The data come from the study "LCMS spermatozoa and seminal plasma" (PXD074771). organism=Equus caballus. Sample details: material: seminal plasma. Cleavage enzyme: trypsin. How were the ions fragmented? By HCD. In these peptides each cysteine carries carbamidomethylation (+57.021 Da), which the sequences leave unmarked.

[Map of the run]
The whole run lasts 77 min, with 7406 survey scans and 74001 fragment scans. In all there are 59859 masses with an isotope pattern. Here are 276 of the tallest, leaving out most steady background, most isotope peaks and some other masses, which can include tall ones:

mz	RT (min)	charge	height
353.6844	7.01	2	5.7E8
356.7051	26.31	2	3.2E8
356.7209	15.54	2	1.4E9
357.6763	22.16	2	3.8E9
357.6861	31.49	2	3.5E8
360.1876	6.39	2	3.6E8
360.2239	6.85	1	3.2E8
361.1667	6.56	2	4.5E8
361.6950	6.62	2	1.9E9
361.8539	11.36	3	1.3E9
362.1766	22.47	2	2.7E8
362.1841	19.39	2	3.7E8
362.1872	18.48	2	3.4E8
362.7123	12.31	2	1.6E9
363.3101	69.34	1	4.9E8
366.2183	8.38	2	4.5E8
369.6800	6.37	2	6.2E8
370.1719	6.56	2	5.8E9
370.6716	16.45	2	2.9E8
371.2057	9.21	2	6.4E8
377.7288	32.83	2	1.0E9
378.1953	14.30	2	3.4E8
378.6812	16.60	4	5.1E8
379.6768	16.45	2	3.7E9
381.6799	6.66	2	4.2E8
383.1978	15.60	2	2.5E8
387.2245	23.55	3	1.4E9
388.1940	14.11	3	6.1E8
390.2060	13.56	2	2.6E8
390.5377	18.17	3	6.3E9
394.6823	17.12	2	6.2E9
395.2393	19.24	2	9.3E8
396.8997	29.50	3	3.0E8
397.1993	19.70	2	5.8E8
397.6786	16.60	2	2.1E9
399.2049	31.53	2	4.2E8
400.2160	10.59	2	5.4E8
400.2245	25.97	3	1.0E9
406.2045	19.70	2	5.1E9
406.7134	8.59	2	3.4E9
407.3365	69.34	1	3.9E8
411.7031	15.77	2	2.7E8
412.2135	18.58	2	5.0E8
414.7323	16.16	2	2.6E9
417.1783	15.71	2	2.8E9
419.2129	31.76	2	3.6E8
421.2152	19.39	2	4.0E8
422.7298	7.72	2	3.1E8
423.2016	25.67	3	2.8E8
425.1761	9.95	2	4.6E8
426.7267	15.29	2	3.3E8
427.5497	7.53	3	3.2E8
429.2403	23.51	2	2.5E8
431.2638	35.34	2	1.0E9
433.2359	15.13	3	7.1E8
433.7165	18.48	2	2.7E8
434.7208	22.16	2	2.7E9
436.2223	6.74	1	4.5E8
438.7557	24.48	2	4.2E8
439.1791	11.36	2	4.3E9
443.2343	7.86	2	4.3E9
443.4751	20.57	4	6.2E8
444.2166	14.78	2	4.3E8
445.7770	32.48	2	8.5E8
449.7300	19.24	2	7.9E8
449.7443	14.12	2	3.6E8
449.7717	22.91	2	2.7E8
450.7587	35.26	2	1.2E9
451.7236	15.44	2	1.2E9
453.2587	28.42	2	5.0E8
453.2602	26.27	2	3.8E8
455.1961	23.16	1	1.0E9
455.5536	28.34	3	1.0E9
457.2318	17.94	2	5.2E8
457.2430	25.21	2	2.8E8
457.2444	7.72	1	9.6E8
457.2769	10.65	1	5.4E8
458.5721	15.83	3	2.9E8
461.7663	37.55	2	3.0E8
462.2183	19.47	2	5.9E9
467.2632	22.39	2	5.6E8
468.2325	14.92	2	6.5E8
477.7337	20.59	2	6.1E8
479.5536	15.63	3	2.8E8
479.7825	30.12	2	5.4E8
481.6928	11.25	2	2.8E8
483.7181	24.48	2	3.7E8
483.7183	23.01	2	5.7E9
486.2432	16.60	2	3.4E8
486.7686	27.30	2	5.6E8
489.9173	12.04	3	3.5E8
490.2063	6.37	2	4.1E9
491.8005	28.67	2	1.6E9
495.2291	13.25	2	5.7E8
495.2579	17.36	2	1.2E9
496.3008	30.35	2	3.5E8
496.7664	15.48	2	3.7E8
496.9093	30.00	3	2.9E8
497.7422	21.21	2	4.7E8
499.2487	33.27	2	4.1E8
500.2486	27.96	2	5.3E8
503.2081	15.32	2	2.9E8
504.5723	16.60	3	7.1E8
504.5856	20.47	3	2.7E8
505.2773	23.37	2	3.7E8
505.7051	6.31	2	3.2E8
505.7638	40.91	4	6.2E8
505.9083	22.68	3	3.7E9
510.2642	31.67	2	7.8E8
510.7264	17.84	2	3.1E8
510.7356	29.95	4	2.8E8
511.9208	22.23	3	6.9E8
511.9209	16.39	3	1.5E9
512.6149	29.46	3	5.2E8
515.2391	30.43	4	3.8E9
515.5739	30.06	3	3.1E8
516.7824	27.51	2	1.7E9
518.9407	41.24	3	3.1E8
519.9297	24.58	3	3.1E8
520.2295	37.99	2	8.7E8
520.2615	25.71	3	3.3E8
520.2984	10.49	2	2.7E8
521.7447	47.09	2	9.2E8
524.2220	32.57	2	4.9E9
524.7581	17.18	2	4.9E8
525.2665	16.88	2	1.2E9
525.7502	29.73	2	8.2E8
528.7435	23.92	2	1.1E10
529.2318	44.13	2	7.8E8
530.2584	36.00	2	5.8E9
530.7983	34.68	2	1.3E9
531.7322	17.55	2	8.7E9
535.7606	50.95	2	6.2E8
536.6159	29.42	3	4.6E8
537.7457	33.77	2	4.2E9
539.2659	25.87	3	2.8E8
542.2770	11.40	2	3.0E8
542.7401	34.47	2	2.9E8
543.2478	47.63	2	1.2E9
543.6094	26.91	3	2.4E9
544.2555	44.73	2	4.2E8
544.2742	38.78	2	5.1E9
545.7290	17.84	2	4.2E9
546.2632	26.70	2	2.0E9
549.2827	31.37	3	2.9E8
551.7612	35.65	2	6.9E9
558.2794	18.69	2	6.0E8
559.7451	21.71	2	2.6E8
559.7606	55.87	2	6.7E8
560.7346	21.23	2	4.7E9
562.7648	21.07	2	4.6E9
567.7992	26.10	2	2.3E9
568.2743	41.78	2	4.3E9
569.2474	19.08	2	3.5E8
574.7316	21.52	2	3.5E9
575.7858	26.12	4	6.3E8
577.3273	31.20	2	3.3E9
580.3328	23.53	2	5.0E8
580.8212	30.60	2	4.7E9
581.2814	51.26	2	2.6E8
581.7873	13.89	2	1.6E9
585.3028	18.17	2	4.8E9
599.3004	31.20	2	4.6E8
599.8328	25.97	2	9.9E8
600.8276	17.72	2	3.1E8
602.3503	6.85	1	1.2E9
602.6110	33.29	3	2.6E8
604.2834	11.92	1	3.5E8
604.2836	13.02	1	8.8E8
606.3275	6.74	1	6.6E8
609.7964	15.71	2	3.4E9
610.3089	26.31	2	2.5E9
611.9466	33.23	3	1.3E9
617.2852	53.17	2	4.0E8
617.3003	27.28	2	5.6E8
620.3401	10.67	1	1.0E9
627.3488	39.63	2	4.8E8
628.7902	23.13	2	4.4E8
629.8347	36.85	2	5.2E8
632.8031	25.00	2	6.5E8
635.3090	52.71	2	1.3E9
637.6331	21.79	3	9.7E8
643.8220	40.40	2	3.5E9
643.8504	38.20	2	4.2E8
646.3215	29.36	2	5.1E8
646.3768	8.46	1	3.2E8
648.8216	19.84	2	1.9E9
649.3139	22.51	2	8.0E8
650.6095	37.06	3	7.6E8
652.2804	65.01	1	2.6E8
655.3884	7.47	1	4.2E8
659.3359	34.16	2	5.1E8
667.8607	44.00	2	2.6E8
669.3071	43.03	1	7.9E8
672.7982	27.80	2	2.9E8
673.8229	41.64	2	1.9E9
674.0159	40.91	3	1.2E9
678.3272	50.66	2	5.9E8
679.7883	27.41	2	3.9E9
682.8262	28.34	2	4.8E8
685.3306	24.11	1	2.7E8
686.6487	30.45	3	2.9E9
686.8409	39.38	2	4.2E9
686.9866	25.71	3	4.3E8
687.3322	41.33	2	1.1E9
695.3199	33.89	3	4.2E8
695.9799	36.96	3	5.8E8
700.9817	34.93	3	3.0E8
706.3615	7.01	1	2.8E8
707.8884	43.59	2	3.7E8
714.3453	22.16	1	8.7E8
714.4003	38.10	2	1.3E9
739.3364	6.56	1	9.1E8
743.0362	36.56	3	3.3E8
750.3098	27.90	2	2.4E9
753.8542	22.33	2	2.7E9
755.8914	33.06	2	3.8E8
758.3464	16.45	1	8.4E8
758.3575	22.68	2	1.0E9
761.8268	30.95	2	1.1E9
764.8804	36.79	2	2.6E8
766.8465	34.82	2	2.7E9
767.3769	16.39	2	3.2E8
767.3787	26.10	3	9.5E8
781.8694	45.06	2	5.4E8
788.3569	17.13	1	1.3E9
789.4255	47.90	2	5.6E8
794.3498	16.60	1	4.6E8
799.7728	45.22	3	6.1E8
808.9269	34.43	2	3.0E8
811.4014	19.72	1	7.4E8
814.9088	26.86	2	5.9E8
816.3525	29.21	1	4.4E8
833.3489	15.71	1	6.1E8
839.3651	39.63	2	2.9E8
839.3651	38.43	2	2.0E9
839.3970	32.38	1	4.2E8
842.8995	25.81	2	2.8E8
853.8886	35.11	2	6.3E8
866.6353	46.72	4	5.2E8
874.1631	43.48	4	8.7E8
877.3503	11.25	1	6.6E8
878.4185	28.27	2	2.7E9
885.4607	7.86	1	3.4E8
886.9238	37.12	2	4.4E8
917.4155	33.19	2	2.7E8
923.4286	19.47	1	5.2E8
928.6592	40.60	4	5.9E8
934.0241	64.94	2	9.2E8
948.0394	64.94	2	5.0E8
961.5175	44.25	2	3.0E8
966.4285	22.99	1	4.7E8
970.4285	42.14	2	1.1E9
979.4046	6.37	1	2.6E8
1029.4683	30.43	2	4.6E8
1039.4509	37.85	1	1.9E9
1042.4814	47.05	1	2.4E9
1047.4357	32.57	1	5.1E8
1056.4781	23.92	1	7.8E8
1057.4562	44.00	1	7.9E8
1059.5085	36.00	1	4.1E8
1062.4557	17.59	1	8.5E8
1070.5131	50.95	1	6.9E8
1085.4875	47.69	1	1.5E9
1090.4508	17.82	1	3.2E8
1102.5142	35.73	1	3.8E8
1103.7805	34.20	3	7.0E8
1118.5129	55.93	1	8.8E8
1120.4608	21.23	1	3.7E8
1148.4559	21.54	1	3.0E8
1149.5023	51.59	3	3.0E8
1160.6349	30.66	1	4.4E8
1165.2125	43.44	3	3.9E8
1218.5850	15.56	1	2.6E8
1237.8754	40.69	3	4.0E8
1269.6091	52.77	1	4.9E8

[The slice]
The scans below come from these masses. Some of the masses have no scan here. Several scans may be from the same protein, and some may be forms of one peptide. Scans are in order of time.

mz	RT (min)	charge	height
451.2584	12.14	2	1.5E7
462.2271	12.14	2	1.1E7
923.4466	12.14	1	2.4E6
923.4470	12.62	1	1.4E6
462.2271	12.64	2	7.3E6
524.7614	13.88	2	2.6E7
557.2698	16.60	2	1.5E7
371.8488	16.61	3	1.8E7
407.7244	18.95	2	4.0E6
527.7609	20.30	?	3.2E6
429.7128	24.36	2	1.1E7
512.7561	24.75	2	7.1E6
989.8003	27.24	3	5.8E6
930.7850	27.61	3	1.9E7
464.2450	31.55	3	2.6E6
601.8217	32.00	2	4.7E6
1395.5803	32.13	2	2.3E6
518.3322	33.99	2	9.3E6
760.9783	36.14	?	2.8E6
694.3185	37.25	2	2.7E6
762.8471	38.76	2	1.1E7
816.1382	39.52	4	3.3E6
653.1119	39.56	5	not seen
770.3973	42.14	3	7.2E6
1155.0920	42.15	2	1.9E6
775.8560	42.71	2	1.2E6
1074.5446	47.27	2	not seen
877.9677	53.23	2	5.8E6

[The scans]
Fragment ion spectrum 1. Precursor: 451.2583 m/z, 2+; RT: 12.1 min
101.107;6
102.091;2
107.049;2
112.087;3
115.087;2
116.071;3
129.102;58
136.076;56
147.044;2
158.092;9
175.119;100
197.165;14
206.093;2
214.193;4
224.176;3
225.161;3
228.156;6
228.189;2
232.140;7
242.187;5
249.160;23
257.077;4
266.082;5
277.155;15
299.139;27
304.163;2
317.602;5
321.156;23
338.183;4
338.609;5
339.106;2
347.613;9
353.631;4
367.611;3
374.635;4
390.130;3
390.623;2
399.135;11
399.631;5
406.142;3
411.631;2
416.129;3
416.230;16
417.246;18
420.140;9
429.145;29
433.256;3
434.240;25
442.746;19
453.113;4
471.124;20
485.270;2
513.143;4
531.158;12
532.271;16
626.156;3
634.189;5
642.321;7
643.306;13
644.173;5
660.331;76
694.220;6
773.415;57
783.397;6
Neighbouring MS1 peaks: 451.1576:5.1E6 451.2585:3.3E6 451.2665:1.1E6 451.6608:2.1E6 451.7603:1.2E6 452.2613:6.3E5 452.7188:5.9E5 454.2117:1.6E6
Candidate: KIQDLER
Match confidence: 99%
Source protein: Angiotensin-converting enzyme (ACE, F6ZSR4)
Marked peaks: {"101.11": "a1", "112.09": "immonium R-NH3", "158.09": "y1-NH3", "175.12": "y1", "214.19": "a2", "224.18": "b2-H2O", "225.16": "b2-NH3", "242.19": "b2", "304.16": "y2", "417.25": "y3", "442.75": "p-NH3^2+", "485.27": "b4", "532.27": "y4", "642.32": "y5-H2O", "643.31": "y5-NH3", "660.33": "y5", "773.42": "y6"}

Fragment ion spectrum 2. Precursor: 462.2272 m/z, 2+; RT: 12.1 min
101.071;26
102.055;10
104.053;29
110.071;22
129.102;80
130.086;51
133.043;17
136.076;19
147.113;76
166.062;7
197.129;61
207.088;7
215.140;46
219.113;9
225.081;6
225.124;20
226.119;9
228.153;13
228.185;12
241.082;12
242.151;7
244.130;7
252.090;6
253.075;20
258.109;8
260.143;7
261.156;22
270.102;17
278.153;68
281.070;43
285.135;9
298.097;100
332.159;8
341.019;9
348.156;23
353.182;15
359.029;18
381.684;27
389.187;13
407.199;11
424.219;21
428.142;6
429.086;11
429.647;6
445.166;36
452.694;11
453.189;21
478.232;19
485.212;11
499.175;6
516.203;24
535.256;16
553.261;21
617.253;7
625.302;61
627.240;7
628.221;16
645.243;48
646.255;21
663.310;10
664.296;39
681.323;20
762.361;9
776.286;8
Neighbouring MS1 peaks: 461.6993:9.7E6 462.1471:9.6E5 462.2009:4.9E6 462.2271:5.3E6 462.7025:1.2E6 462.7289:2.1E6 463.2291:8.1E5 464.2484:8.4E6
Candidate: ELQEYNK
Match confidence: 99%
Source protein: Angiotensin-converting enzyme (ACE, F6ZSR4)
Marked peaks: {"101.07": "immonium Q", "102.06": "a1", "129.10": "y1-H2O", "130.09": "y1-NH3", "136.08": "immonium Y", "147.11": "y1", "215.14": "a2", "225.12": "b2-H2O", "244.13": "y2-NH3", "261.16": "y2", "332.16": "y5-H2O^2+", "353.18": "b3-H2O", "424.22": "y3", "535.26": "y4-H2O", "553.26": "y4", "664.30": "y5-NH3", "681.32": "y5"}

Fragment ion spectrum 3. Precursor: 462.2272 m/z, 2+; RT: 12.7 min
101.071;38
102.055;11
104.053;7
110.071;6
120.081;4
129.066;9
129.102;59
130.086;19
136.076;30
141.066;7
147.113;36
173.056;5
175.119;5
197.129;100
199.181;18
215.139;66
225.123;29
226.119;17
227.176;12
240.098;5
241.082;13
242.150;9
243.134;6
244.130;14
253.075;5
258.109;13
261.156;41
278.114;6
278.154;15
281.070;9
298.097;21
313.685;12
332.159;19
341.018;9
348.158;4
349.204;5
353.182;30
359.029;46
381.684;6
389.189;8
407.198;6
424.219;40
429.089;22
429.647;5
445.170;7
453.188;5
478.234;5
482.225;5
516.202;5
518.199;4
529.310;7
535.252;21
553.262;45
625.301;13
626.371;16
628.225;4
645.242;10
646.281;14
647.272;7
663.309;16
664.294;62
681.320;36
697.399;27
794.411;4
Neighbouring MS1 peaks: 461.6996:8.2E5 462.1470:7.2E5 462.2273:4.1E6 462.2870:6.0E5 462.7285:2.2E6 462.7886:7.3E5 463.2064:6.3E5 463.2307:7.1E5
The same precursor as scan 2. Recurring here: that scan's y1, y2, y3, y4 and y5.
Candidate: ELQEYNK
Match confidence: 99%
Source protein: Angiotensin-converting enzyme (ACE, F6ZSR4)
Marked peaks: {"101.07": "immonium Q", "102.06": "a1", "129.10": "y1-H2O", "130.09": "y1-NH3", "136.08": "immonium Y", "147.11": "y1", "215.14": "a2", "225.12": "b2-H2O", "240.10": "internal QE-H2O", "242.15": "internal LQ", "243.13": "b2", "244.13": "y2-NH3", "258.11": "internal QE", "261.16": "y2", "278.11": "internal YN", "332.16": "y5-H2O^2+", "353.18": "b3-H2O", "389.19": "y6-NH3^2+", "424.22": "y3", "482.23": "b4-H2O", "535.25": "y4-H2O", "553.26": "y4", "664.29": "y5-NH3", "681.32": "y5", "794.41": "y6"}

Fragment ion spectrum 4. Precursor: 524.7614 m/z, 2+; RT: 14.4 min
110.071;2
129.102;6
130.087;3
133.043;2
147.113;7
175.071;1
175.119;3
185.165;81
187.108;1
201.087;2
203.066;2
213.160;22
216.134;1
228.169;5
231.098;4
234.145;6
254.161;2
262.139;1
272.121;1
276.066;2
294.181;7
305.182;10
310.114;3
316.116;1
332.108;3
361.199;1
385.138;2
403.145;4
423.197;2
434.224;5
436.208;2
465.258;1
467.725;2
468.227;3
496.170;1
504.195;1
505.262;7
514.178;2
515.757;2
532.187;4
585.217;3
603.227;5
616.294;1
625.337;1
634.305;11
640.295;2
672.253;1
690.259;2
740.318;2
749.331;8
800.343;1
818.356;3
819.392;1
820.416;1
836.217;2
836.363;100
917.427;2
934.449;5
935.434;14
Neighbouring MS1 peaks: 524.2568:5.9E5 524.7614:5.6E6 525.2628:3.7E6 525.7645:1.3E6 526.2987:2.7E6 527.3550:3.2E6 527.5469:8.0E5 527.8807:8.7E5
Candidate: LVSDEAEASK
Match confidence: 99%
Source protein: Angiotensin-converting enzyme (ACE, F6ZSR4)
Marked peaks: {"129.10": "y1-H2O", "130.09": "y1-NH3", "147.11": "y1", "175.07": "internal SD-CO", "185.17": "a2", "187.11": "internal VS", "201.09": "internal EA", "203.07": "internal SD", "213.16": "b2", "216.13": "y2-H2O", "234.15": "y2", "305.18": "y3", "316.12": "internal DEA", "332.11": "internal SDE", "403.15": "internal SDEA", "434.22": "y4", "505.26": "y5", "515.76": "p-H2O^2+", "616.29": "y6-H2O", "634.31": "y6", "749.33": "y7", "818.36": "y8-H2O", "836.36": "y8", "917.43": "y9-H2O", "935.43": "y9"}

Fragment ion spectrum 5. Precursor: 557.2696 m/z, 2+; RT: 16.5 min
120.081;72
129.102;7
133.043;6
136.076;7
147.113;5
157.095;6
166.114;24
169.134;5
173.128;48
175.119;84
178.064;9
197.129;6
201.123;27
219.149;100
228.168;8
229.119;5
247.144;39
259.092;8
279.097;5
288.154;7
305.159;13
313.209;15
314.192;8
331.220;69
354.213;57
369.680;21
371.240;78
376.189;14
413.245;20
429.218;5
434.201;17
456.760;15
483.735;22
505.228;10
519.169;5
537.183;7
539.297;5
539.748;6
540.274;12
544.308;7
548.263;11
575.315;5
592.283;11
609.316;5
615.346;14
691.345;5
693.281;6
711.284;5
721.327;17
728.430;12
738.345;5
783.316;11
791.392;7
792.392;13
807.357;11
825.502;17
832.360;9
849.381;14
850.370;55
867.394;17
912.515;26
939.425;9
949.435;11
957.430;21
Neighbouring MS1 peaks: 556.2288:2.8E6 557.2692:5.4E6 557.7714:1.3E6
Candidate: FVEEYDRR
Match confidence: 99%
Source protein: Angiotensin-converting enzyme (ACE, F6ZSR4)
Marked peaks: {"120.08": "immonium F", "136.08": "immonium Y", "175.12": "y1", "201.12": "internal VE-CO", "219.15": "a2", "229.12": "internal VE", "247.14": "b2", "259.09": "internal EE", "279.10": "internal YD", "305.16": "y4^2+", "313.21": "y2-H2O", "314.19": "y2-NH3", "331.22": "y2", "369.68": "y5^2+", "376.19": "b3", "429.22": "y3-NH3", "434.20": "y6^2+", "483.74": "y7^2+", "505.23": "b4", "537.18": "internal EEYD", "548.26": "p-H2O^2+", "592.28": "y4-NH3", "609.32": "y4", "721.33": "y5-NH3", "738.35": "y5", "783.32": "b6", "849.38": "y6-H2O", "850.37": "y6-NH3", "867.39": "y6", "939.43": "b7", "949.44": "y7-NH3"}

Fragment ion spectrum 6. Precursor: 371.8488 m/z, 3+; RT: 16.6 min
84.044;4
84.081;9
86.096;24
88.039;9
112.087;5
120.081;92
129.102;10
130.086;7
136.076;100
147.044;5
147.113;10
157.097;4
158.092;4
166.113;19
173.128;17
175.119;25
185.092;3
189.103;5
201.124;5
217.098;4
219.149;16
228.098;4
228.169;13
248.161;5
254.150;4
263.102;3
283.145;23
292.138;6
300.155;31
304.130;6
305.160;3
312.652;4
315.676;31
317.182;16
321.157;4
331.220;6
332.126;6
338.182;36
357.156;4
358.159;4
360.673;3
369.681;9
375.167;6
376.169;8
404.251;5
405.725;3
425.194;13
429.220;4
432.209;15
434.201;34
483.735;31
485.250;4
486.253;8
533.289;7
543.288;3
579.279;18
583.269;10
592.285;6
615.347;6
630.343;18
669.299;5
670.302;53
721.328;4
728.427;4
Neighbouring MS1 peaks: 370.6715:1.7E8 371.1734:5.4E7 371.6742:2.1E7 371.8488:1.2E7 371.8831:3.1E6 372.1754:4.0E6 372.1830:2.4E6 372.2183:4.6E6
Same neutral mass as scan 5, in a different charge state and at about the same time. Shared peaks include that scan's y1, y2, y4^2+, y5^2+, y6^2+ and y7^2+.
Candidate: FVEEYDRR
Match confidence: 99%
Source protein: Angiotensin-converting enzyme (ACE, F6ZSR4)
Marked peaks: {"84.04": "immonium E-H2O", "88.04": "immonium D", "112.09": "immonium R-NH3", "120.08": "immonium F", "136.08": "immonium Y", "158.09": "y1-NH3", "166.11": "y2^2+", "175.12": "y1", "219.15": "a2", "305.16": "y4^2+", "331.22": "y2", "358.16": "internal VEE", "360.67": "y5-H2O^2+", "369.68": "y5^2+", "425.19": "y6-H2O^2+", "429.22": "y3-NH3", "434.20": "y6^2+", "483.74": "y7^2+", "592.29": "y4-NH3", "721.33": "y5-NH3"}

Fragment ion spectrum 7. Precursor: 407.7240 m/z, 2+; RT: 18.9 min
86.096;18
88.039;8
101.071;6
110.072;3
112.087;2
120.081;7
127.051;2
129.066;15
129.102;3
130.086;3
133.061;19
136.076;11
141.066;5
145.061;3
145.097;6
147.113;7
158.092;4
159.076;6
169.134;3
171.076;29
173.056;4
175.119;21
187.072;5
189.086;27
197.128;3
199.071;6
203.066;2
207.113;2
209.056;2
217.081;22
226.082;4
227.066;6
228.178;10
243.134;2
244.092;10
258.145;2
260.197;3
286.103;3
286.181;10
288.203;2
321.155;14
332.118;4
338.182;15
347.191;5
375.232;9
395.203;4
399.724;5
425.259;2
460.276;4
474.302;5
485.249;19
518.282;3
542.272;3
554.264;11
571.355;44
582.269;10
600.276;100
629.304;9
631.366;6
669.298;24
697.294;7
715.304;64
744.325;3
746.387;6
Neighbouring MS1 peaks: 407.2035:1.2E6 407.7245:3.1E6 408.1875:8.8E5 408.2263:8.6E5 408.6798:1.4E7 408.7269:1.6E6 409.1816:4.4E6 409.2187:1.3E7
Candidate: DQPVSLR
Match confidence: 90%
Source protein: Angiotensin-converting enzyme (ACE, F6ZSR4)
Marked peaks: {"86.10": "immonium L/I", "88.04": "a1", "101.07": "immonium Q", "112.09": "immonium R-NH3", "158.09": "y1-NH3", "175.12": "y1", "226.08": "b2-H2O", "227.07": "b2-NH3", "244.09": "b2", "286.18": "y5^2+", "288.20": "y2", "375.23": "y3", "474.30": "y4", "571.36": "y5"}

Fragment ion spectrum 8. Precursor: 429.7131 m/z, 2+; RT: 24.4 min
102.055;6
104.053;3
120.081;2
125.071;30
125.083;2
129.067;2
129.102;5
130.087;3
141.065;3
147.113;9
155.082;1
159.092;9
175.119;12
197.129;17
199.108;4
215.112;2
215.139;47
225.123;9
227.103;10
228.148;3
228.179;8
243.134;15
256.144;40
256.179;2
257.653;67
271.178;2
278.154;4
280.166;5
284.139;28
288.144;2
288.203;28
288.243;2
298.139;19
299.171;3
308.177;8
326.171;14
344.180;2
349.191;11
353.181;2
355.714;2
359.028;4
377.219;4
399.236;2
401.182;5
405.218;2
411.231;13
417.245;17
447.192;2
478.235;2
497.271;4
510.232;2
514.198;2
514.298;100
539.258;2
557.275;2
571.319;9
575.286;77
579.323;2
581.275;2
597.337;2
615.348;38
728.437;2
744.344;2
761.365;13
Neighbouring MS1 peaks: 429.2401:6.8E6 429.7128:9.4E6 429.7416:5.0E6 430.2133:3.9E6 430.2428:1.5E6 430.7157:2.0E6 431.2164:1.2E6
Candidate: PWPEAMK
Match confidence: 99%
Source protein: Angiotensin-converting enzyme (ACE, F6ZSR4)
Marked peaks: {"102.06": "immonium E", "104.05": "immonium M", "129.10": "y1-H2O", "130.09": "y1-NH3", "147.11": "y1", "159.09": "immonium W", "256.14": "a2", "278.15": "y2", "284.14": "b2", "288.14": "y5^2+", "298.14": "internal PEA", "349.19": "y3", "478.24": "y4", "510.23": "b4", "557.28": "y5-H2O", "575.29": "y5", "581.28": "b5", "744.34": "y6-NH3", "761.37": "y6"}

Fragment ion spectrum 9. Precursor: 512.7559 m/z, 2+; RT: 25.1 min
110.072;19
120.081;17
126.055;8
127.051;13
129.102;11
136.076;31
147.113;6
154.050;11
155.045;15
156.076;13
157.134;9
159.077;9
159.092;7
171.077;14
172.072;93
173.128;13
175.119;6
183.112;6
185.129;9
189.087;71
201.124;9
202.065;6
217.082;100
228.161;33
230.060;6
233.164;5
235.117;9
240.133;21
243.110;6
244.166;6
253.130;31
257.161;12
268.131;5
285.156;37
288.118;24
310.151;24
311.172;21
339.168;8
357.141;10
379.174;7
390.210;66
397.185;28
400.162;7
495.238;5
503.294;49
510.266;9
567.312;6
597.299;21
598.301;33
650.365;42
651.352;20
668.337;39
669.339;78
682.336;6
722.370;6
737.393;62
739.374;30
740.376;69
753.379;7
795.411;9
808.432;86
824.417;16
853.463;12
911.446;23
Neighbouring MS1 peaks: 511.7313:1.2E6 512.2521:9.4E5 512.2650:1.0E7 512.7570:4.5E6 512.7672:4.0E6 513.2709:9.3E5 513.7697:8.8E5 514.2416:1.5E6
Candidate: SEASFLGTGR
Match confidence: 99%
Source protein: Angiotensin-converting enzyme (ACE, F6ZSR4)
Marked peaks: {"120.08": "immonium F", "175.12": "y1", "189.09": "a2", "217.08": "b2", "288.12": "b3", "357.14": "b4-H2O", "390.21": "y4", "503.29": "y5", "650.37": "y6", "737.39": "y7", "808.43": "y8"}

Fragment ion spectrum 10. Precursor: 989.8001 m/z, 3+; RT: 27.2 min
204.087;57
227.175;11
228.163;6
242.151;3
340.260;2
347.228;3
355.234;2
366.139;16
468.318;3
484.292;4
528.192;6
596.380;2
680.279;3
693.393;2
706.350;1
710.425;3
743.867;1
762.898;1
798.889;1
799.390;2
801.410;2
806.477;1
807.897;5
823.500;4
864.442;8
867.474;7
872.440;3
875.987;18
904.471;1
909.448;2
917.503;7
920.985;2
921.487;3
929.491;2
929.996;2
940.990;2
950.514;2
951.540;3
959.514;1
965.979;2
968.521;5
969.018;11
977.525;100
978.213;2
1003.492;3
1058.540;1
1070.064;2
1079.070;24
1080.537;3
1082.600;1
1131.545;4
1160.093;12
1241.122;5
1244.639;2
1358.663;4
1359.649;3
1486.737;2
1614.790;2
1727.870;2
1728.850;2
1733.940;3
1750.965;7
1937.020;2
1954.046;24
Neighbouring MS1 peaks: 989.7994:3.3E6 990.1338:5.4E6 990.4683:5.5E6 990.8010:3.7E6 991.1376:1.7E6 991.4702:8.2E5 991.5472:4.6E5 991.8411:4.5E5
Candidate: ILLQQNIQMAN[Glycan:HexNAc2Hex5]HTVK
Match confidence: 90%
Source protein: Angiotensin-converting enzyme (ACE, F6ZSR4)
Marked peaks: {"204.09": "HexNAc oxonium", "227.18": "b2", "242.15": "internal LQ", "340.26": "b3", "347.23": "y3", "355.23": "internal LLQ", "366.14": "HexHexNAc oxonium", "468.32": "b4", "484.29": "y4", "528.19": "Hex2HexNAc oxonium", "596.38": "b5", "693.39": "b6-NH3", "706.35": "y12^2+", "710.43": "b6", "762.90": "y13^2+", "806.48": "b7-NH3", "823.50": "b7", "875.99": "Y0^2+", "977.53": "Y1^2+", "1079.07": "Y2^2+", "1082.60": "b9", "1160.09": "Y3^2+", "1241.12": "Y4^2+", "1750.97": "Y0", "1954.05": "Y1"}

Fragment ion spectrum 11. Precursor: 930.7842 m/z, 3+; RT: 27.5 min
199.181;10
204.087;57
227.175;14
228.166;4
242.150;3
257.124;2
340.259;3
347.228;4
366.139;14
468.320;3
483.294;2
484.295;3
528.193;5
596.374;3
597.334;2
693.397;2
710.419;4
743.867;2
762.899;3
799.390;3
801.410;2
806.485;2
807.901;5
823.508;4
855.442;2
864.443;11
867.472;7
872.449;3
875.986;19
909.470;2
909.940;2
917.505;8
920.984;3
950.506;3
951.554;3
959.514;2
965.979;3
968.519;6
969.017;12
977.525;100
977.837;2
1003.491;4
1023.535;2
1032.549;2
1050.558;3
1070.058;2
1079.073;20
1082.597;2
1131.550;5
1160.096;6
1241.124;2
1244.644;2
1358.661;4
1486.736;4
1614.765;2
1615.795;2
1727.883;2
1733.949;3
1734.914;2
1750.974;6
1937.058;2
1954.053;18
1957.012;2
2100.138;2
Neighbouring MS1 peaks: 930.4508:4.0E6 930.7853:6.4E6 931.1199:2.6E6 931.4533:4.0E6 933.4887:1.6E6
Candidate: ILLQQNIQMAN[Glycan:HexNAc2Hex3Fuc1]HTVK via the M+1 peak
Match confidence: 90%
Source protein: Angiotensin-converting enzyme (ACE, F6ZSR4)
Marked peaks: {"199.18": "a2", "204.09": "HexNAc oxonium", "227.18": "b2", "242.15": "internal LQ", "257.12": "internal QQ", "340.26": "b3", "347.23": "y3", "366.14": "HexHexNAc oxonium", "468.32": "b4", "483.29": "internal LLQQ", "484.30": "y4", "528.19": "Hex2HexNAc oxonium", "596.37": "b5", "693.40": "b6-NH3", "710.42": "b6", "762.90": "y13^2+", "806.49": "b7-NH3", "823.51": "b7", "875.99": "Y0^2+", "951.55": "b8", "977.53": "Y1^2+", "1023.54": "y9-H2O", "1050.56": "Y1+Fuc^2+", "1079.07": "Y2^2+", "1082.60": "b9", "1160.10": "Y3^2+", "1241.12": "Y4^2+", "1750.97": "Y0", "1954.05": "Y1"}

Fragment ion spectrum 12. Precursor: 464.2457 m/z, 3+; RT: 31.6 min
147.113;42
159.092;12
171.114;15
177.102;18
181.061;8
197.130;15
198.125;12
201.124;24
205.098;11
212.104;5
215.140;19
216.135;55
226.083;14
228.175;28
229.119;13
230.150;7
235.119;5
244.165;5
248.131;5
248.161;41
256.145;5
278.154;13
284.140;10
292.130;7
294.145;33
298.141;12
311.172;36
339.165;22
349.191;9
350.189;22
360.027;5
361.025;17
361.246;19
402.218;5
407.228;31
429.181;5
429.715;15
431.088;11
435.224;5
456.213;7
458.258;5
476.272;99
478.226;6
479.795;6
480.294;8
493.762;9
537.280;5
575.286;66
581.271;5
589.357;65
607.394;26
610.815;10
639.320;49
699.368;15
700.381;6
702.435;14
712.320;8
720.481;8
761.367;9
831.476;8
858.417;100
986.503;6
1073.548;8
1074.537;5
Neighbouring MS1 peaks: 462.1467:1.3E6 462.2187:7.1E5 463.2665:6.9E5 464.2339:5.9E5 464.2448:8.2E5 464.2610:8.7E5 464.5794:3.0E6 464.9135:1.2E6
Compared with scan 8, the neutral mass is about 532.30 Da heavier. The peaks in common include that scan's y1, y2, y3, y4, y5 and y6.
Candidate: LGFSKPWPEAMK
Match confidence: 99%
Source protein: Angiotensin-converting enzyme (ACE, F6ZSR4)
Marked peaks: {"147.11": "y1", "159.09": "immonium W", "171.11": "b2", "278.15": "y2", "292.13": "internal GFS", "298.14": "internal PEA", "349.19": "y3", "429.18": "internal PEAM", "429.72": "y7^2+", "478.23": "y4", "493.76": "y8^2+", "537.28": "y9^2+", "575.29": "y5", "581.27": "internal PWPEA", "610.82": "y10^2+", "639.32": "y11^2+", "761.37": "y6", "858.42": "y7", "986.50": "y8", "1073.55": "y9"}

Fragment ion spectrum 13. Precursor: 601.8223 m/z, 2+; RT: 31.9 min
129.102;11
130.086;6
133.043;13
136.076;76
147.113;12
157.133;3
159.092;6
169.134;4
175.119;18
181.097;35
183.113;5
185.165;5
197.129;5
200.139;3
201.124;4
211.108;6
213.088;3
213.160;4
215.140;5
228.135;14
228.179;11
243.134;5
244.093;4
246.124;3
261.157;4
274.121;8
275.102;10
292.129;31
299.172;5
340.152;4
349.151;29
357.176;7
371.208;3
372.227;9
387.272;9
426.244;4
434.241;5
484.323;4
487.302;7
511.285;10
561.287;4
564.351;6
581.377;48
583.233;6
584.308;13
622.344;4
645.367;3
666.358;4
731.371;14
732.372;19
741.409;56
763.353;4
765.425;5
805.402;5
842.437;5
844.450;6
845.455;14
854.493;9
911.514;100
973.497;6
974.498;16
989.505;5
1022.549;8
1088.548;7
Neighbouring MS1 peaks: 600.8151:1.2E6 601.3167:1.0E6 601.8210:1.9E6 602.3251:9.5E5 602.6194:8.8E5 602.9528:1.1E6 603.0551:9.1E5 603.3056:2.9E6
Candidate: YQGICPPVLR
Match confidence: 99%
Source protein: Angiotensin-converting enzyme (ACE, F6ZSR4)
Marked peaks: {"133.04": "immonium C(cam)", "136.08": "immonium Y", "169.13": "internal PV-CO", "175.12": "y1", "185.17": "internal VL-CO", "197.13": "internal PV", "213.16": "internal VL", "274.12": "b2-H2O", "275.10": "b2-NH3", "292.13": "b2", "299.17": "internal QGI", "349.15": "b3", "371.21": "y6^2+", "387.27": "y3", "484.32": "y4", "564.35": "y5-NH3", "581.38": "y5", "741.41": "y6", "854.49": "y7", "911.51": "y8", "1022.55": "y9-NH3"}

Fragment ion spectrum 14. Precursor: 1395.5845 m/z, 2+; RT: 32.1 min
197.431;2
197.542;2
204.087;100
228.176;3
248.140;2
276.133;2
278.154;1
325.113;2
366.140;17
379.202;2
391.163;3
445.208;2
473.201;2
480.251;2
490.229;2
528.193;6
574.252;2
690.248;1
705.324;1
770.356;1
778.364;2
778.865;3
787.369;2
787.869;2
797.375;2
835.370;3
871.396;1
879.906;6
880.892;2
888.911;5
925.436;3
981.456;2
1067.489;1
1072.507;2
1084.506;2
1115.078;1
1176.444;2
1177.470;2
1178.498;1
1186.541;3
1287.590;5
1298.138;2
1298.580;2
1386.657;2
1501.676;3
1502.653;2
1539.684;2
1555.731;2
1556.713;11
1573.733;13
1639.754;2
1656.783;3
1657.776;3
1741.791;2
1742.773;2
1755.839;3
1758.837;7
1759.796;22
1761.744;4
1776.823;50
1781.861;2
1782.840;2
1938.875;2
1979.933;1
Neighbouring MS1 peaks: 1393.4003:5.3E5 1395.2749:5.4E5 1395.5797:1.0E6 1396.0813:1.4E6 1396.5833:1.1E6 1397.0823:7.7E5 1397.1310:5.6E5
Candidate: QFDVTNFQN[Glycan:HexNAc2Hex5]TTMK
Match confidence: 90%
Source protein: Angiotensin-converting enzyme (ACE, F6ZSR4)
Marked peaks: {"204.09": "HexNAc oxonium", "248.14": "a2", "276.13": "b2", "278.15": "y2", "366.14": "HexHexNAc oxonium", "379.20": "y3", "391.16": "b3", "473.20": "b4-NH3", "480.25": "y4", "490.23": "b4", "528.19": "Hex2HexNAc oxonium", "574.25": "b5-NH3", "705.32": "b6", "787.37": "Y0^2+", "787.87": "Y0^2+ isotope", "835.37": "b7-NH3", "888.91": "Y1^2+", "1067.49": "y9-NH3", "1084.51": "y9", "1178.50": "b10-NH3", "1298.58": "y11", "1573.73": "Y0", "1776.82": "Y1"}

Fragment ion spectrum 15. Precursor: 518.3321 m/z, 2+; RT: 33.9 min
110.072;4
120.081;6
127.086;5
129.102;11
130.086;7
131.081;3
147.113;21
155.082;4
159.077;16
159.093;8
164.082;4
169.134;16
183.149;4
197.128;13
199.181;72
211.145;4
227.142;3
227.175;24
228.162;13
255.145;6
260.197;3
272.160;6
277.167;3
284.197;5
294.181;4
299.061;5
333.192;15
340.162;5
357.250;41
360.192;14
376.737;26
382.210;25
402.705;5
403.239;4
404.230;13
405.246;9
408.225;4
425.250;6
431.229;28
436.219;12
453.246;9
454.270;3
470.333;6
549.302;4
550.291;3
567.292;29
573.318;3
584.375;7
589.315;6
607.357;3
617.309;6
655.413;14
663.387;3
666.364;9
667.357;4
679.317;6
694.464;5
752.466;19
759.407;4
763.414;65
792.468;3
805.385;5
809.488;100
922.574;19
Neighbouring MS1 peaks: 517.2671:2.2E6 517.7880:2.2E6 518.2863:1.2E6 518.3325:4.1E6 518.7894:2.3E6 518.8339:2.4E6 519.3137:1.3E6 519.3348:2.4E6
Candidate: ILGPANLPLK
Match confidence: 99%
Source protein: Angiotensin-converting enzyme (ACE, F6ZSR4)
Marked peaks: {"127.09": "internal GP-CO", "129.10": "y1-H2O", "130.09": "y1-NH3", "147.11": "y1", "155.08": "internal GP", "183.15": "internal LP-CO", "199.18": "a2", "211.15": "internal LP", "227.18": "b2", "260.20": "y2", "284.20": "b3", "340.16": "internal GPAN", "357.25": "y3", "376.74": "y7^2+", "405.25": "y8^2+", "470.33": "y4", "549.30": "b6-NH3", "584.38": "y5", "655.41": "y6", "752.47": "y7", "792.47": "y8-NH3", "809.49": "y8", "922.57": "y9"}

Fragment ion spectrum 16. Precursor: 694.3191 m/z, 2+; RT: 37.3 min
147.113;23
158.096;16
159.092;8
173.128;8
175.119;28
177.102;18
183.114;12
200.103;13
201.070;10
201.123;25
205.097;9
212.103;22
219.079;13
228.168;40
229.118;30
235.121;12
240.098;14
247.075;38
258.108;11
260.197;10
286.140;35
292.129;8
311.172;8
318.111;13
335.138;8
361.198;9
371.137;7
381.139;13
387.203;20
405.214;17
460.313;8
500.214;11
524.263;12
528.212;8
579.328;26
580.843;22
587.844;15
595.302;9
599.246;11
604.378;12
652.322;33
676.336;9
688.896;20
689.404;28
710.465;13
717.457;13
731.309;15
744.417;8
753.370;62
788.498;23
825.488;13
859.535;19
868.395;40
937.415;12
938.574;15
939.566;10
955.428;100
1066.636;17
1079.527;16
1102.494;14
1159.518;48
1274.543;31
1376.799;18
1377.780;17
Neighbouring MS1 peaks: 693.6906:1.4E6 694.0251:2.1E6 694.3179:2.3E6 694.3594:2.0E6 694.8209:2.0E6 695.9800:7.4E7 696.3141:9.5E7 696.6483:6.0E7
Candidate: LDGFSDTGAYWR
Match confidence: 99%
Source protein: Angiotensin-converting enzyme (ACE, F6ZSR4)
Marked peaks: {"159.09": "immonium W", "175.12": "y1", "177.10": "internal GF-CO", "201.12": "a2", "205.10": "internal GF", "229.12": "b2", "286.14": "b3", "292.13": "internal GFS", "361.20": "y2", "524.26": "y3", "595.30": "y4", "652.32": "y5", "753.37": "y6", "868.40": "y7", "937.42": "y8-H2O", "955.43": "y8", "1102.49": "y9", "1159.52": "y10", "1274.54": "y11"}
Another precursor seems to contribute: MDAQQEPNVQLDHLSLLK, 3+, precursor 693.69. Ions: y1 147.11, b2 247.08, y2 260.20, b3 318.11, y4 460.31, y7 825.49, y8 938.57, y12 1376.80

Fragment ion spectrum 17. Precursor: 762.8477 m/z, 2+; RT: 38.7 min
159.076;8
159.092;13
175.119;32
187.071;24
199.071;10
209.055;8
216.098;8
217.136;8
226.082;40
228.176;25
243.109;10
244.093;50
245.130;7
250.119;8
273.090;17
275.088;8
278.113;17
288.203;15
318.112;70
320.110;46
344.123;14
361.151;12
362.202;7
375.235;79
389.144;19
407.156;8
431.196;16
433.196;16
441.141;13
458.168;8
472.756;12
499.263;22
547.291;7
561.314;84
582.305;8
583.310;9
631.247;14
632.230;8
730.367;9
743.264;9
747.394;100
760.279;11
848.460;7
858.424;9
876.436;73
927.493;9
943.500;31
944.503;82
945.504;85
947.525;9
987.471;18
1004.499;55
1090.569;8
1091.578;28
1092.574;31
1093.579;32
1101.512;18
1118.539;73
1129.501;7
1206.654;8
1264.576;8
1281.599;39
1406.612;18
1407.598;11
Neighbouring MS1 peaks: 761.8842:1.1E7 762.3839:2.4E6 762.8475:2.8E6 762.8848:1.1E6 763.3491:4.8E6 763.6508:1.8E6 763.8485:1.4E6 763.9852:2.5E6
Candidate: ENYNQEWWSLR
Match confidence: 99%
Source protein: Angiotensin-converting enzyme (ACE, F6ZSR4)
Marked peaks: {"159.09": "immonium W", "175.12": "y1", "216.10": "a2", "226.08": "b2-H2O", "243.11": "internal NQ", "244.09": "b2", "250.12": "internal NY-CO", "278.11": "internal NY", "288.20": "y2", "375.24": "y3", "389.14": "b3-H2O", "407.16": "b3", "561.31": "y4", "631.25": "b5-H2O", "632.23": "b5-NH3", "730.37": "y5-NH3", "747.39": "y5", "858.42": "y6-H2O", "876.44": "y6", "987.47": "y7-NH3", "1004.50": "y7", "1101.51": "y8-NH3", "1118.54": "y8", "1264.58": "y9-NH3", "1281.60": "y9"}

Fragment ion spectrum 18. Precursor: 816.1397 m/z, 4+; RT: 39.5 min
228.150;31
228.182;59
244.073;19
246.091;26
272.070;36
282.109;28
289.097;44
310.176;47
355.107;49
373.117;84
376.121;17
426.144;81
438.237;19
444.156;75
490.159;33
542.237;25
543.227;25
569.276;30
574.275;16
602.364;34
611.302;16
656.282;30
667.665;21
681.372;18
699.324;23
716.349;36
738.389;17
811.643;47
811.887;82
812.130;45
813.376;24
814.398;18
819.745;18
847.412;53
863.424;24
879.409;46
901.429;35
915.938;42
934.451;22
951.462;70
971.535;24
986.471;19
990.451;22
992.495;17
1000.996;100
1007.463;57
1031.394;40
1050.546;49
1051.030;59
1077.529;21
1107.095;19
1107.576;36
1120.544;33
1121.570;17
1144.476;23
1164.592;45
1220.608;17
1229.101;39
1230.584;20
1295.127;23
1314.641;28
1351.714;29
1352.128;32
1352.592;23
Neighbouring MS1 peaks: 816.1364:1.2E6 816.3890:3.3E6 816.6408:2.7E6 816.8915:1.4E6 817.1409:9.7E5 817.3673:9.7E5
Candidate: QCTAVNMEDLVVAHHEIGHIQYFMQYK
Match confidence: 99%
Source protein: Angiotensin-converting enzyme (ACE, F6ZSR4)
Marked peaks: {"246.09": "internal NM", "272.07": "b2-NH3", "289.10": "b2", "310.18": "y2", "373.12": "b3-NH3", "376.12": "internal MED", "438.24": "y3", "444.16": "b4-NH3", "490.16": "internal NMED", "542.24": "b5-H2O", "543.23": "b5-NH3", "569.28": "y4", "656.28": "b6-H2O", "667.67": "y16^3+", "699.32": "y5-NH3", "716.35": "y5", "738.39": "y18^3+", "811.64": "p-H2O^4+", "811.89": "p-NH3^4+", "819.75": "y20^3+", "847.41": "y13^2+", "863.42": "y21^3+", "879.41": "y6", "901.43": "y22^3+", "915.94": "y14^2+", "934.45": "y23^3+", "951.46": "y15^2+", "990.45": "y7-NH3", "992.50": "y16-NH3^2+", "1001.00": "y16^2+", "1007.46": "y7", "1031.39": "b9-H2O", "1050.55": "y17^2+", "1120.54": "y8", "1144.48": "b10-H2O", "1164.59": "y19^2+", "1220.61": "y20-NH3^2+", "1229.10": "y20^2+", "1314.64": "y10"}

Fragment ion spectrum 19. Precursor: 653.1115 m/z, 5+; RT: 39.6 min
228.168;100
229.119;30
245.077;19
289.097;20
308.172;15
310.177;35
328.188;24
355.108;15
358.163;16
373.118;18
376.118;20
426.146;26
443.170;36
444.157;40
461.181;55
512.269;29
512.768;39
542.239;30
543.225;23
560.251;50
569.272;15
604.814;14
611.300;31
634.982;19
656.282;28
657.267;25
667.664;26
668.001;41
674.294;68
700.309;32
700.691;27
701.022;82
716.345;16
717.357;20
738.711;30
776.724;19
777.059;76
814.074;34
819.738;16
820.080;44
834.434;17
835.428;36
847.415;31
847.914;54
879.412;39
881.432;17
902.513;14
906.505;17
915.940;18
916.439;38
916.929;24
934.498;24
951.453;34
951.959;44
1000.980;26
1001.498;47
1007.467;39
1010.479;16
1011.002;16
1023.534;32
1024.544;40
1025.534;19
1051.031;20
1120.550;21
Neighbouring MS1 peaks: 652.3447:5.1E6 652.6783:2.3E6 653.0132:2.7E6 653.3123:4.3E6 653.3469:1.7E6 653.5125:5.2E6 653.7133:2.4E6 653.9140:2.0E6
The same neutral mass as scan 18, in a different charge state and at about the same time. Recurring here: scan 18's y6, y7, y8, y13^2+, y14^2+, y15^2+, y16^3+ and y20^3+.
Candidate: QCTAVNMEDLVVAHHEIGHIQYFMQYK
Match confidence: 99%
Source protein: Angiotensin-converting enzyme (ACE, F6ZSR4)
Marked peaks: {"289.10": "b2", "308.17": "internal VAH", "310.18": "y2", "328.19": "internal DLV", "358.16": "internal EDL", "373.12": "b3-NH3", "376.12": "internal MED", "443.17": "b4-H2O", "444.16": "b4-NH3", "461.18": "b4", "542.24": "b5-H2O", "543.23": "b5-NH3", "560.25": "b5", "569.27": "y4", "656.28": "b6-H2O", "657.27": "b6-NH3", "667.66": "y16^3+", "668.00": "y16^3+ isotope", "674.29": "b6", "700.69": "y17^3+", "716.35": "y5", "776.72": "y19^3+", "819.74": "y20^3+", "820.08": "y20^3+ isotope", "847.42": "y13^2+", "847.91": "y13^2+ isotope", "879.41": "y6", "915.94": "y14^2+", "916.44": "y14^2+ isotope", "951.45": "y15^2+", "951.96": "y15^2+ isotope", "1007.47": "y7", "1120.55": "y8"}

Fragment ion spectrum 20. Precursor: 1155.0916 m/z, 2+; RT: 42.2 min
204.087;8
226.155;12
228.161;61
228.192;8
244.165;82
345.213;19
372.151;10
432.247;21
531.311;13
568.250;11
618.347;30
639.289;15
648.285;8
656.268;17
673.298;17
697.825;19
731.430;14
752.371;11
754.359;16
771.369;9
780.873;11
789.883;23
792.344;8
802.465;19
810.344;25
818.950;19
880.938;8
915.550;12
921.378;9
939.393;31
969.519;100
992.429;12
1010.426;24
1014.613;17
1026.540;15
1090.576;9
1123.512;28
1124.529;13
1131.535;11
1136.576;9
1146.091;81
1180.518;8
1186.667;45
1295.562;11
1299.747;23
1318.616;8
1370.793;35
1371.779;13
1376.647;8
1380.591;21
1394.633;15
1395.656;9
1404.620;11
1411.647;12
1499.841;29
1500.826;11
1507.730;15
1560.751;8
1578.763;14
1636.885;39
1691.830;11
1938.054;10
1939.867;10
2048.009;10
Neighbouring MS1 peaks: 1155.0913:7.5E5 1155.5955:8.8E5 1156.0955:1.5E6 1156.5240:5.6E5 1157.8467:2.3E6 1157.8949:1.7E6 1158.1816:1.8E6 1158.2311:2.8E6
Candidate: EGANPGFHEAIGDVLALSVSTPK
Match confidence: 99%
Source protein: Angiotensin-converting enzyme (ACE, F6ZSR4)
Marked peaks: {"226.16": "y2-H2O", "244.17": "y2", "345.21": "y3", "372.15": "b4", "432.25": "y4", "531.31": "y5", "568.25": "internal PGFHE", "618.35": "y6", "639.29": "b13-H2O^2+", "648.29": "b13^2+", "656.27": "b7-NH3", "673.30": "b7", "697.83": "b14^2+", "731.43": "y7", "754.36": "b15^2+", "780.87": "b16-H2O^2+", "789.88": "b16^2+", "792.34": "b8-H2O", "802.47": "y8", "810.34": "b8", "818.95": "y16^2+", "880.94": "b18-H2O^2+", "915.55": "y9", "921.38": "b9-H2O", "939.39": "b9", "969.52": "y19^2+", "992.43": "b10-H2O", "1010.43": "b10", "1014.61": "y10", "1026.54": "y20^2+", "1090.58": "y22^2+", "1123.51": "b11", "1146.09": "p-H2O^2+", "1180.52": "b12", "1186.67": "y12", "1295.56": "b13", "1299.75": "y13", "1370.79": "y14", "1376.65": "b14-H2O", "1394.63": "b14", "1499.84": "y15", "1507.73": "b15", "1560.75": "b16-H2O", "1578.76": "b16", "1636.89": "y16", "1691.83": "b17", "1938.05": "y19", "2048.01": "b21-H2O"}

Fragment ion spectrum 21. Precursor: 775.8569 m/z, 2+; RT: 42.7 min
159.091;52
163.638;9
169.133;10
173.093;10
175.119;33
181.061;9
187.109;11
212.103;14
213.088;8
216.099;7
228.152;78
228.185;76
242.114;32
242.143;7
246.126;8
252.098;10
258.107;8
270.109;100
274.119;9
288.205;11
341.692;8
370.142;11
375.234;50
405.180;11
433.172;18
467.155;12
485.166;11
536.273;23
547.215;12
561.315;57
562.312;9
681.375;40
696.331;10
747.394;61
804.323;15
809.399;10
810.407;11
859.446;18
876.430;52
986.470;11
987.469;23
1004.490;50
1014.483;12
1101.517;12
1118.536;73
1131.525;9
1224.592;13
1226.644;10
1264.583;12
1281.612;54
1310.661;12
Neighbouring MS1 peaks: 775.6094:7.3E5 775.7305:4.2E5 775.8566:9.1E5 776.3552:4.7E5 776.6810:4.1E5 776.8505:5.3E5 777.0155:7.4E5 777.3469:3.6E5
Relative to scan 17, the neutral mass is about 26.02 Da heavier. Shared peaks include scan 17's y2, y3, y4, y5, y6, y7, y8 and y9. Shifted by that mass: scan 17's b2 to 270.11, b3 to 433.17.
Candidate: [Delta:H(2)C(2)]-ENYNQEWWSLR
Match confidence: 90%
Source protein: Angiotensin-converting enzyme (ACE, F6ZSR4)
Marked peaks: {"159.09": "immonium W", "175.12": "y1", "242.11": "a2", "246.13": "internal WS-CO", "252.10": "b2-H2O", "258.11": "internal QE", "270.11": "b2", "274.12": "internal WS", "288.21": "y2", "375.23": "y3", "405.18": "a3", "433.17": "b3", "547.22": "b4", "561.32": "y4", "747.39": "y5", "804.32": "b6", "876.43": "y6", "986.47": "y7-H2O", "987.47": "y7-NH3", "1004.49": "y7", "1101.52": "y8-NH3", "1118.54": "y8", "1264.58": "y9-NH3", "1281.61": "y9"}

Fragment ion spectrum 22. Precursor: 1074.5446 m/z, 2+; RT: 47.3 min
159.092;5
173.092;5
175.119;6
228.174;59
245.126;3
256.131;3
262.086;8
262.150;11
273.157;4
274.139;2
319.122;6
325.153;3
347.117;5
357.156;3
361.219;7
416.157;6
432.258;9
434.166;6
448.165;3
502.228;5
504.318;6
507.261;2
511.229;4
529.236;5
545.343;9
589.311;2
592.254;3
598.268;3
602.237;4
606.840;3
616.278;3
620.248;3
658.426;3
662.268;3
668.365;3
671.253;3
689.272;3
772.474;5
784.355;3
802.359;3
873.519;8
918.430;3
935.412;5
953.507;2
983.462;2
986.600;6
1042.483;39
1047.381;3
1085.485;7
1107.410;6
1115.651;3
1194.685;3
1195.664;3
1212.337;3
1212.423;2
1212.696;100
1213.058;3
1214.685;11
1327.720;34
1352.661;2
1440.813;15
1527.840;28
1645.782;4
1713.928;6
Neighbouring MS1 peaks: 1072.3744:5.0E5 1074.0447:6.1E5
Candidate: TATCWSLDPELTNILAVSR via the M+1 peak
Match confidence: 99%
Source protein: Angiotensin-converting enzyme (ACE, F6ZSR4)
Marked peaks: {"159.09": "immonium W", "173.09": "b2", "175.12": "y1", "245.13": "y2-NH3", "256.13": "b3-H2O", "262.09": "internal TC", "262.15": "y2", "274.14": "b3", "319.12": "internal CW-CO", "347.12": "internal CW", "361.22": "y3", "416.16": "b4-H2O", "432.26": "y4", "434.17": "b4", "448.17": "internal TCW", "502.23": "internal WSLD", "545.34": "y5", "592.25": "a5", "602.24": "b5-H2O", "606.84": "y11^2+", "620.25": "b5", "658.43": "y6", "668.37": "internal PELTNI", "689.27": "b6-H2O", "772.47": "y7", "802.36": "b7-H2O", "873.52": "y8", "986.60": "y9", "1115.65": "y10", "1194.69": "y11-H2O", "1195.66": "y11-NH3", "1212.70": "y11", "1327.72": "y12", "1440.81": "y13", "1527.84": "y14", "1713.93": "y15"}

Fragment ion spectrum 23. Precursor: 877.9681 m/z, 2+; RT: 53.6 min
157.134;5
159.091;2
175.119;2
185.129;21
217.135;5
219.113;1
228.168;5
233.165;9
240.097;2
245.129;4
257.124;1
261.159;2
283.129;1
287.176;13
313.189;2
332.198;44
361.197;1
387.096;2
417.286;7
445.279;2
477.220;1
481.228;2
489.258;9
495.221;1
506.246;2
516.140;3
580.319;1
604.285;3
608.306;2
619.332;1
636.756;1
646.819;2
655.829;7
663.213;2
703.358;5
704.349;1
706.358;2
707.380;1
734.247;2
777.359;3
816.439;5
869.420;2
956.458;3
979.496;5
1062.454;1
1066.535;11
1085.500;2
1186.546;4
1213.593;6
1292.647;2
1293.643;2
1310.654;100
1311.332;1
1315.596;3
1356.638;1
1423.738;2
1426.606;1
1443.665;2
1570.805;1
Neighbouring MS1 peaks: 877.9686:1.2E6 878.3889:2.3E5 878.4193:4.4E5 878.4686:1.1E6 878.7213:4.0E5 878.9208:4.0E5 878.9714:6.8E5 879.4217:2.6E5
Candidate: IAFIPFSYLVDQWR
Match confidence: 99%
Source protein: Angiotensin-converting enzyme (ACE, F6ZSR4)
Marked peaks: {"157.13": "a2", "159.09": "immonium W", "175.12": "y1", "185.13": "b2", "217.14": "internal PF-CO", "219.11": "internal AF", "233.17": "internal FI-CO", "245.13": "internal PF", "261.16": "internal FI", "332.20": "b3", "361.20": "y2", "417.29": "a4", "445.28": "b4", "489.26": "y3", "495.22": "internal PFSY", "604.29": "y4", "608.31": "internal PFSYL", "646.82": "y10-H2O^2+", "655.83": "y10^2+", "703.36": "y5", "707.38": "internal PFSYLV", "816.44": "y6", "979.50": "y7", "1066.54": "y8", "1213.59": "y9", "1292.65": "y10-H2O", "1293.64": "y10-NH3", "1310.65": "y10", "1423.74": "y11", "1570.81": "y12"}

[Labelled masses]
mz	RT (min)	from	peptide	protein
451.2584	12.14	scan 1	KIQDLER	ACE
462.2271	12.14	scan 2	ELQEYNK	ACE
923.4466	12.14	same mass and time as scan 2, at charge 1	ELQEYNK	ACE
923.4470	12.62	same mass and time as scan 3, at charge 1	ELQEYNK	ACE
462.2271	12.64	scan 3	ELQEYNK	ACE
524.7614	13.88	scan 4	LVSDEAEASK	ACE
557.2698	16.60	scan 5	FVEEYDRR	ACE
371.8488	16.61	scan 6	FVEEYDRR	ACE
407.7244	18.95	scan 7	DQPVSLR	ACE
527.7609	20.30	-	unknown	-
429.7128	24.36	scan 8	PWPEAMK	ACE
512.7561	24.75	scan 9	SEASFLGTGR	ACE
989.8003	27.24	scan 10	ILLQQNIQMAN[Glycan:HexNAc2Hex5]HTVK	ACE
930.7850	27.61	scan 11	ILLQQNIQMAN[Glycan:HexNAc2Hex3Fuc1]HTVK via the M+1 peak	ACE
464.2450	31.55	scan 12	LGFSKPWPEAMK	ACE
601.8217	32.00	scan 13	YQGICPPVLR	ACE
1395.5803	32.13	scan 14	QFDVTNFQN[Glycan:HexNAc2Hex5]TTMK	ACE
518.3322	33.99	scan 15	ILGPANLPLK	ACE
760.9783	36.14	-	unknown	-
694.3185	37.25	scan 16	LDGFSDTGAYWR	ACE
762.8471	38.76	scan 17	ENYNQEWWSLR	ACE
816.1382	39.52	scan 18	QCTAVNMEDLVVAHHEIGHIQYFMQYK	ACE
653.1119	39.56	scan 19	QCTAVNMEDLVVAHHEIGHIQYFMQYK	ACE
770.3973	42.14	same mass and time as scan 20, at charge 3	EGANPGFHEAIGDVLALSVSTPK	ACE
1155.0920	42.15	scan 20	EGANPGFHEAIGDVLALSVSTPK	ACE
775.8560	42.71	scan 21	[Delta:H(2)C(2)]-ENYNQEWWSLR	ACE
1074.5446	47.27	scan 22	TATCWSLDPELTNILAVSR via the M+1 peak	ACE
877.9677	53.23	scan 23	IAFIPFSYLVDQWR	ACE

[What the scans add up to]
- Scans 1, 2, 3, 4, 5, 6, 7, 8, 9, 10, 11, 12, 13, 14, 15, 16, 17, 18, 19, 20, 21, 22 and 23: 18 peptides of Angiotensin-converting enzyme (ACE, F6ZSR4). These scans cover residues 133-142, 169-187, 224-235, 423-429, 519-528, 662-679, 705-719, 726-738, 743-749, 756-762, 994-1020, 1028-1050, 1080-1093, 1104-1114, 1193-1204 and 1253-1262 of its 1326 residues.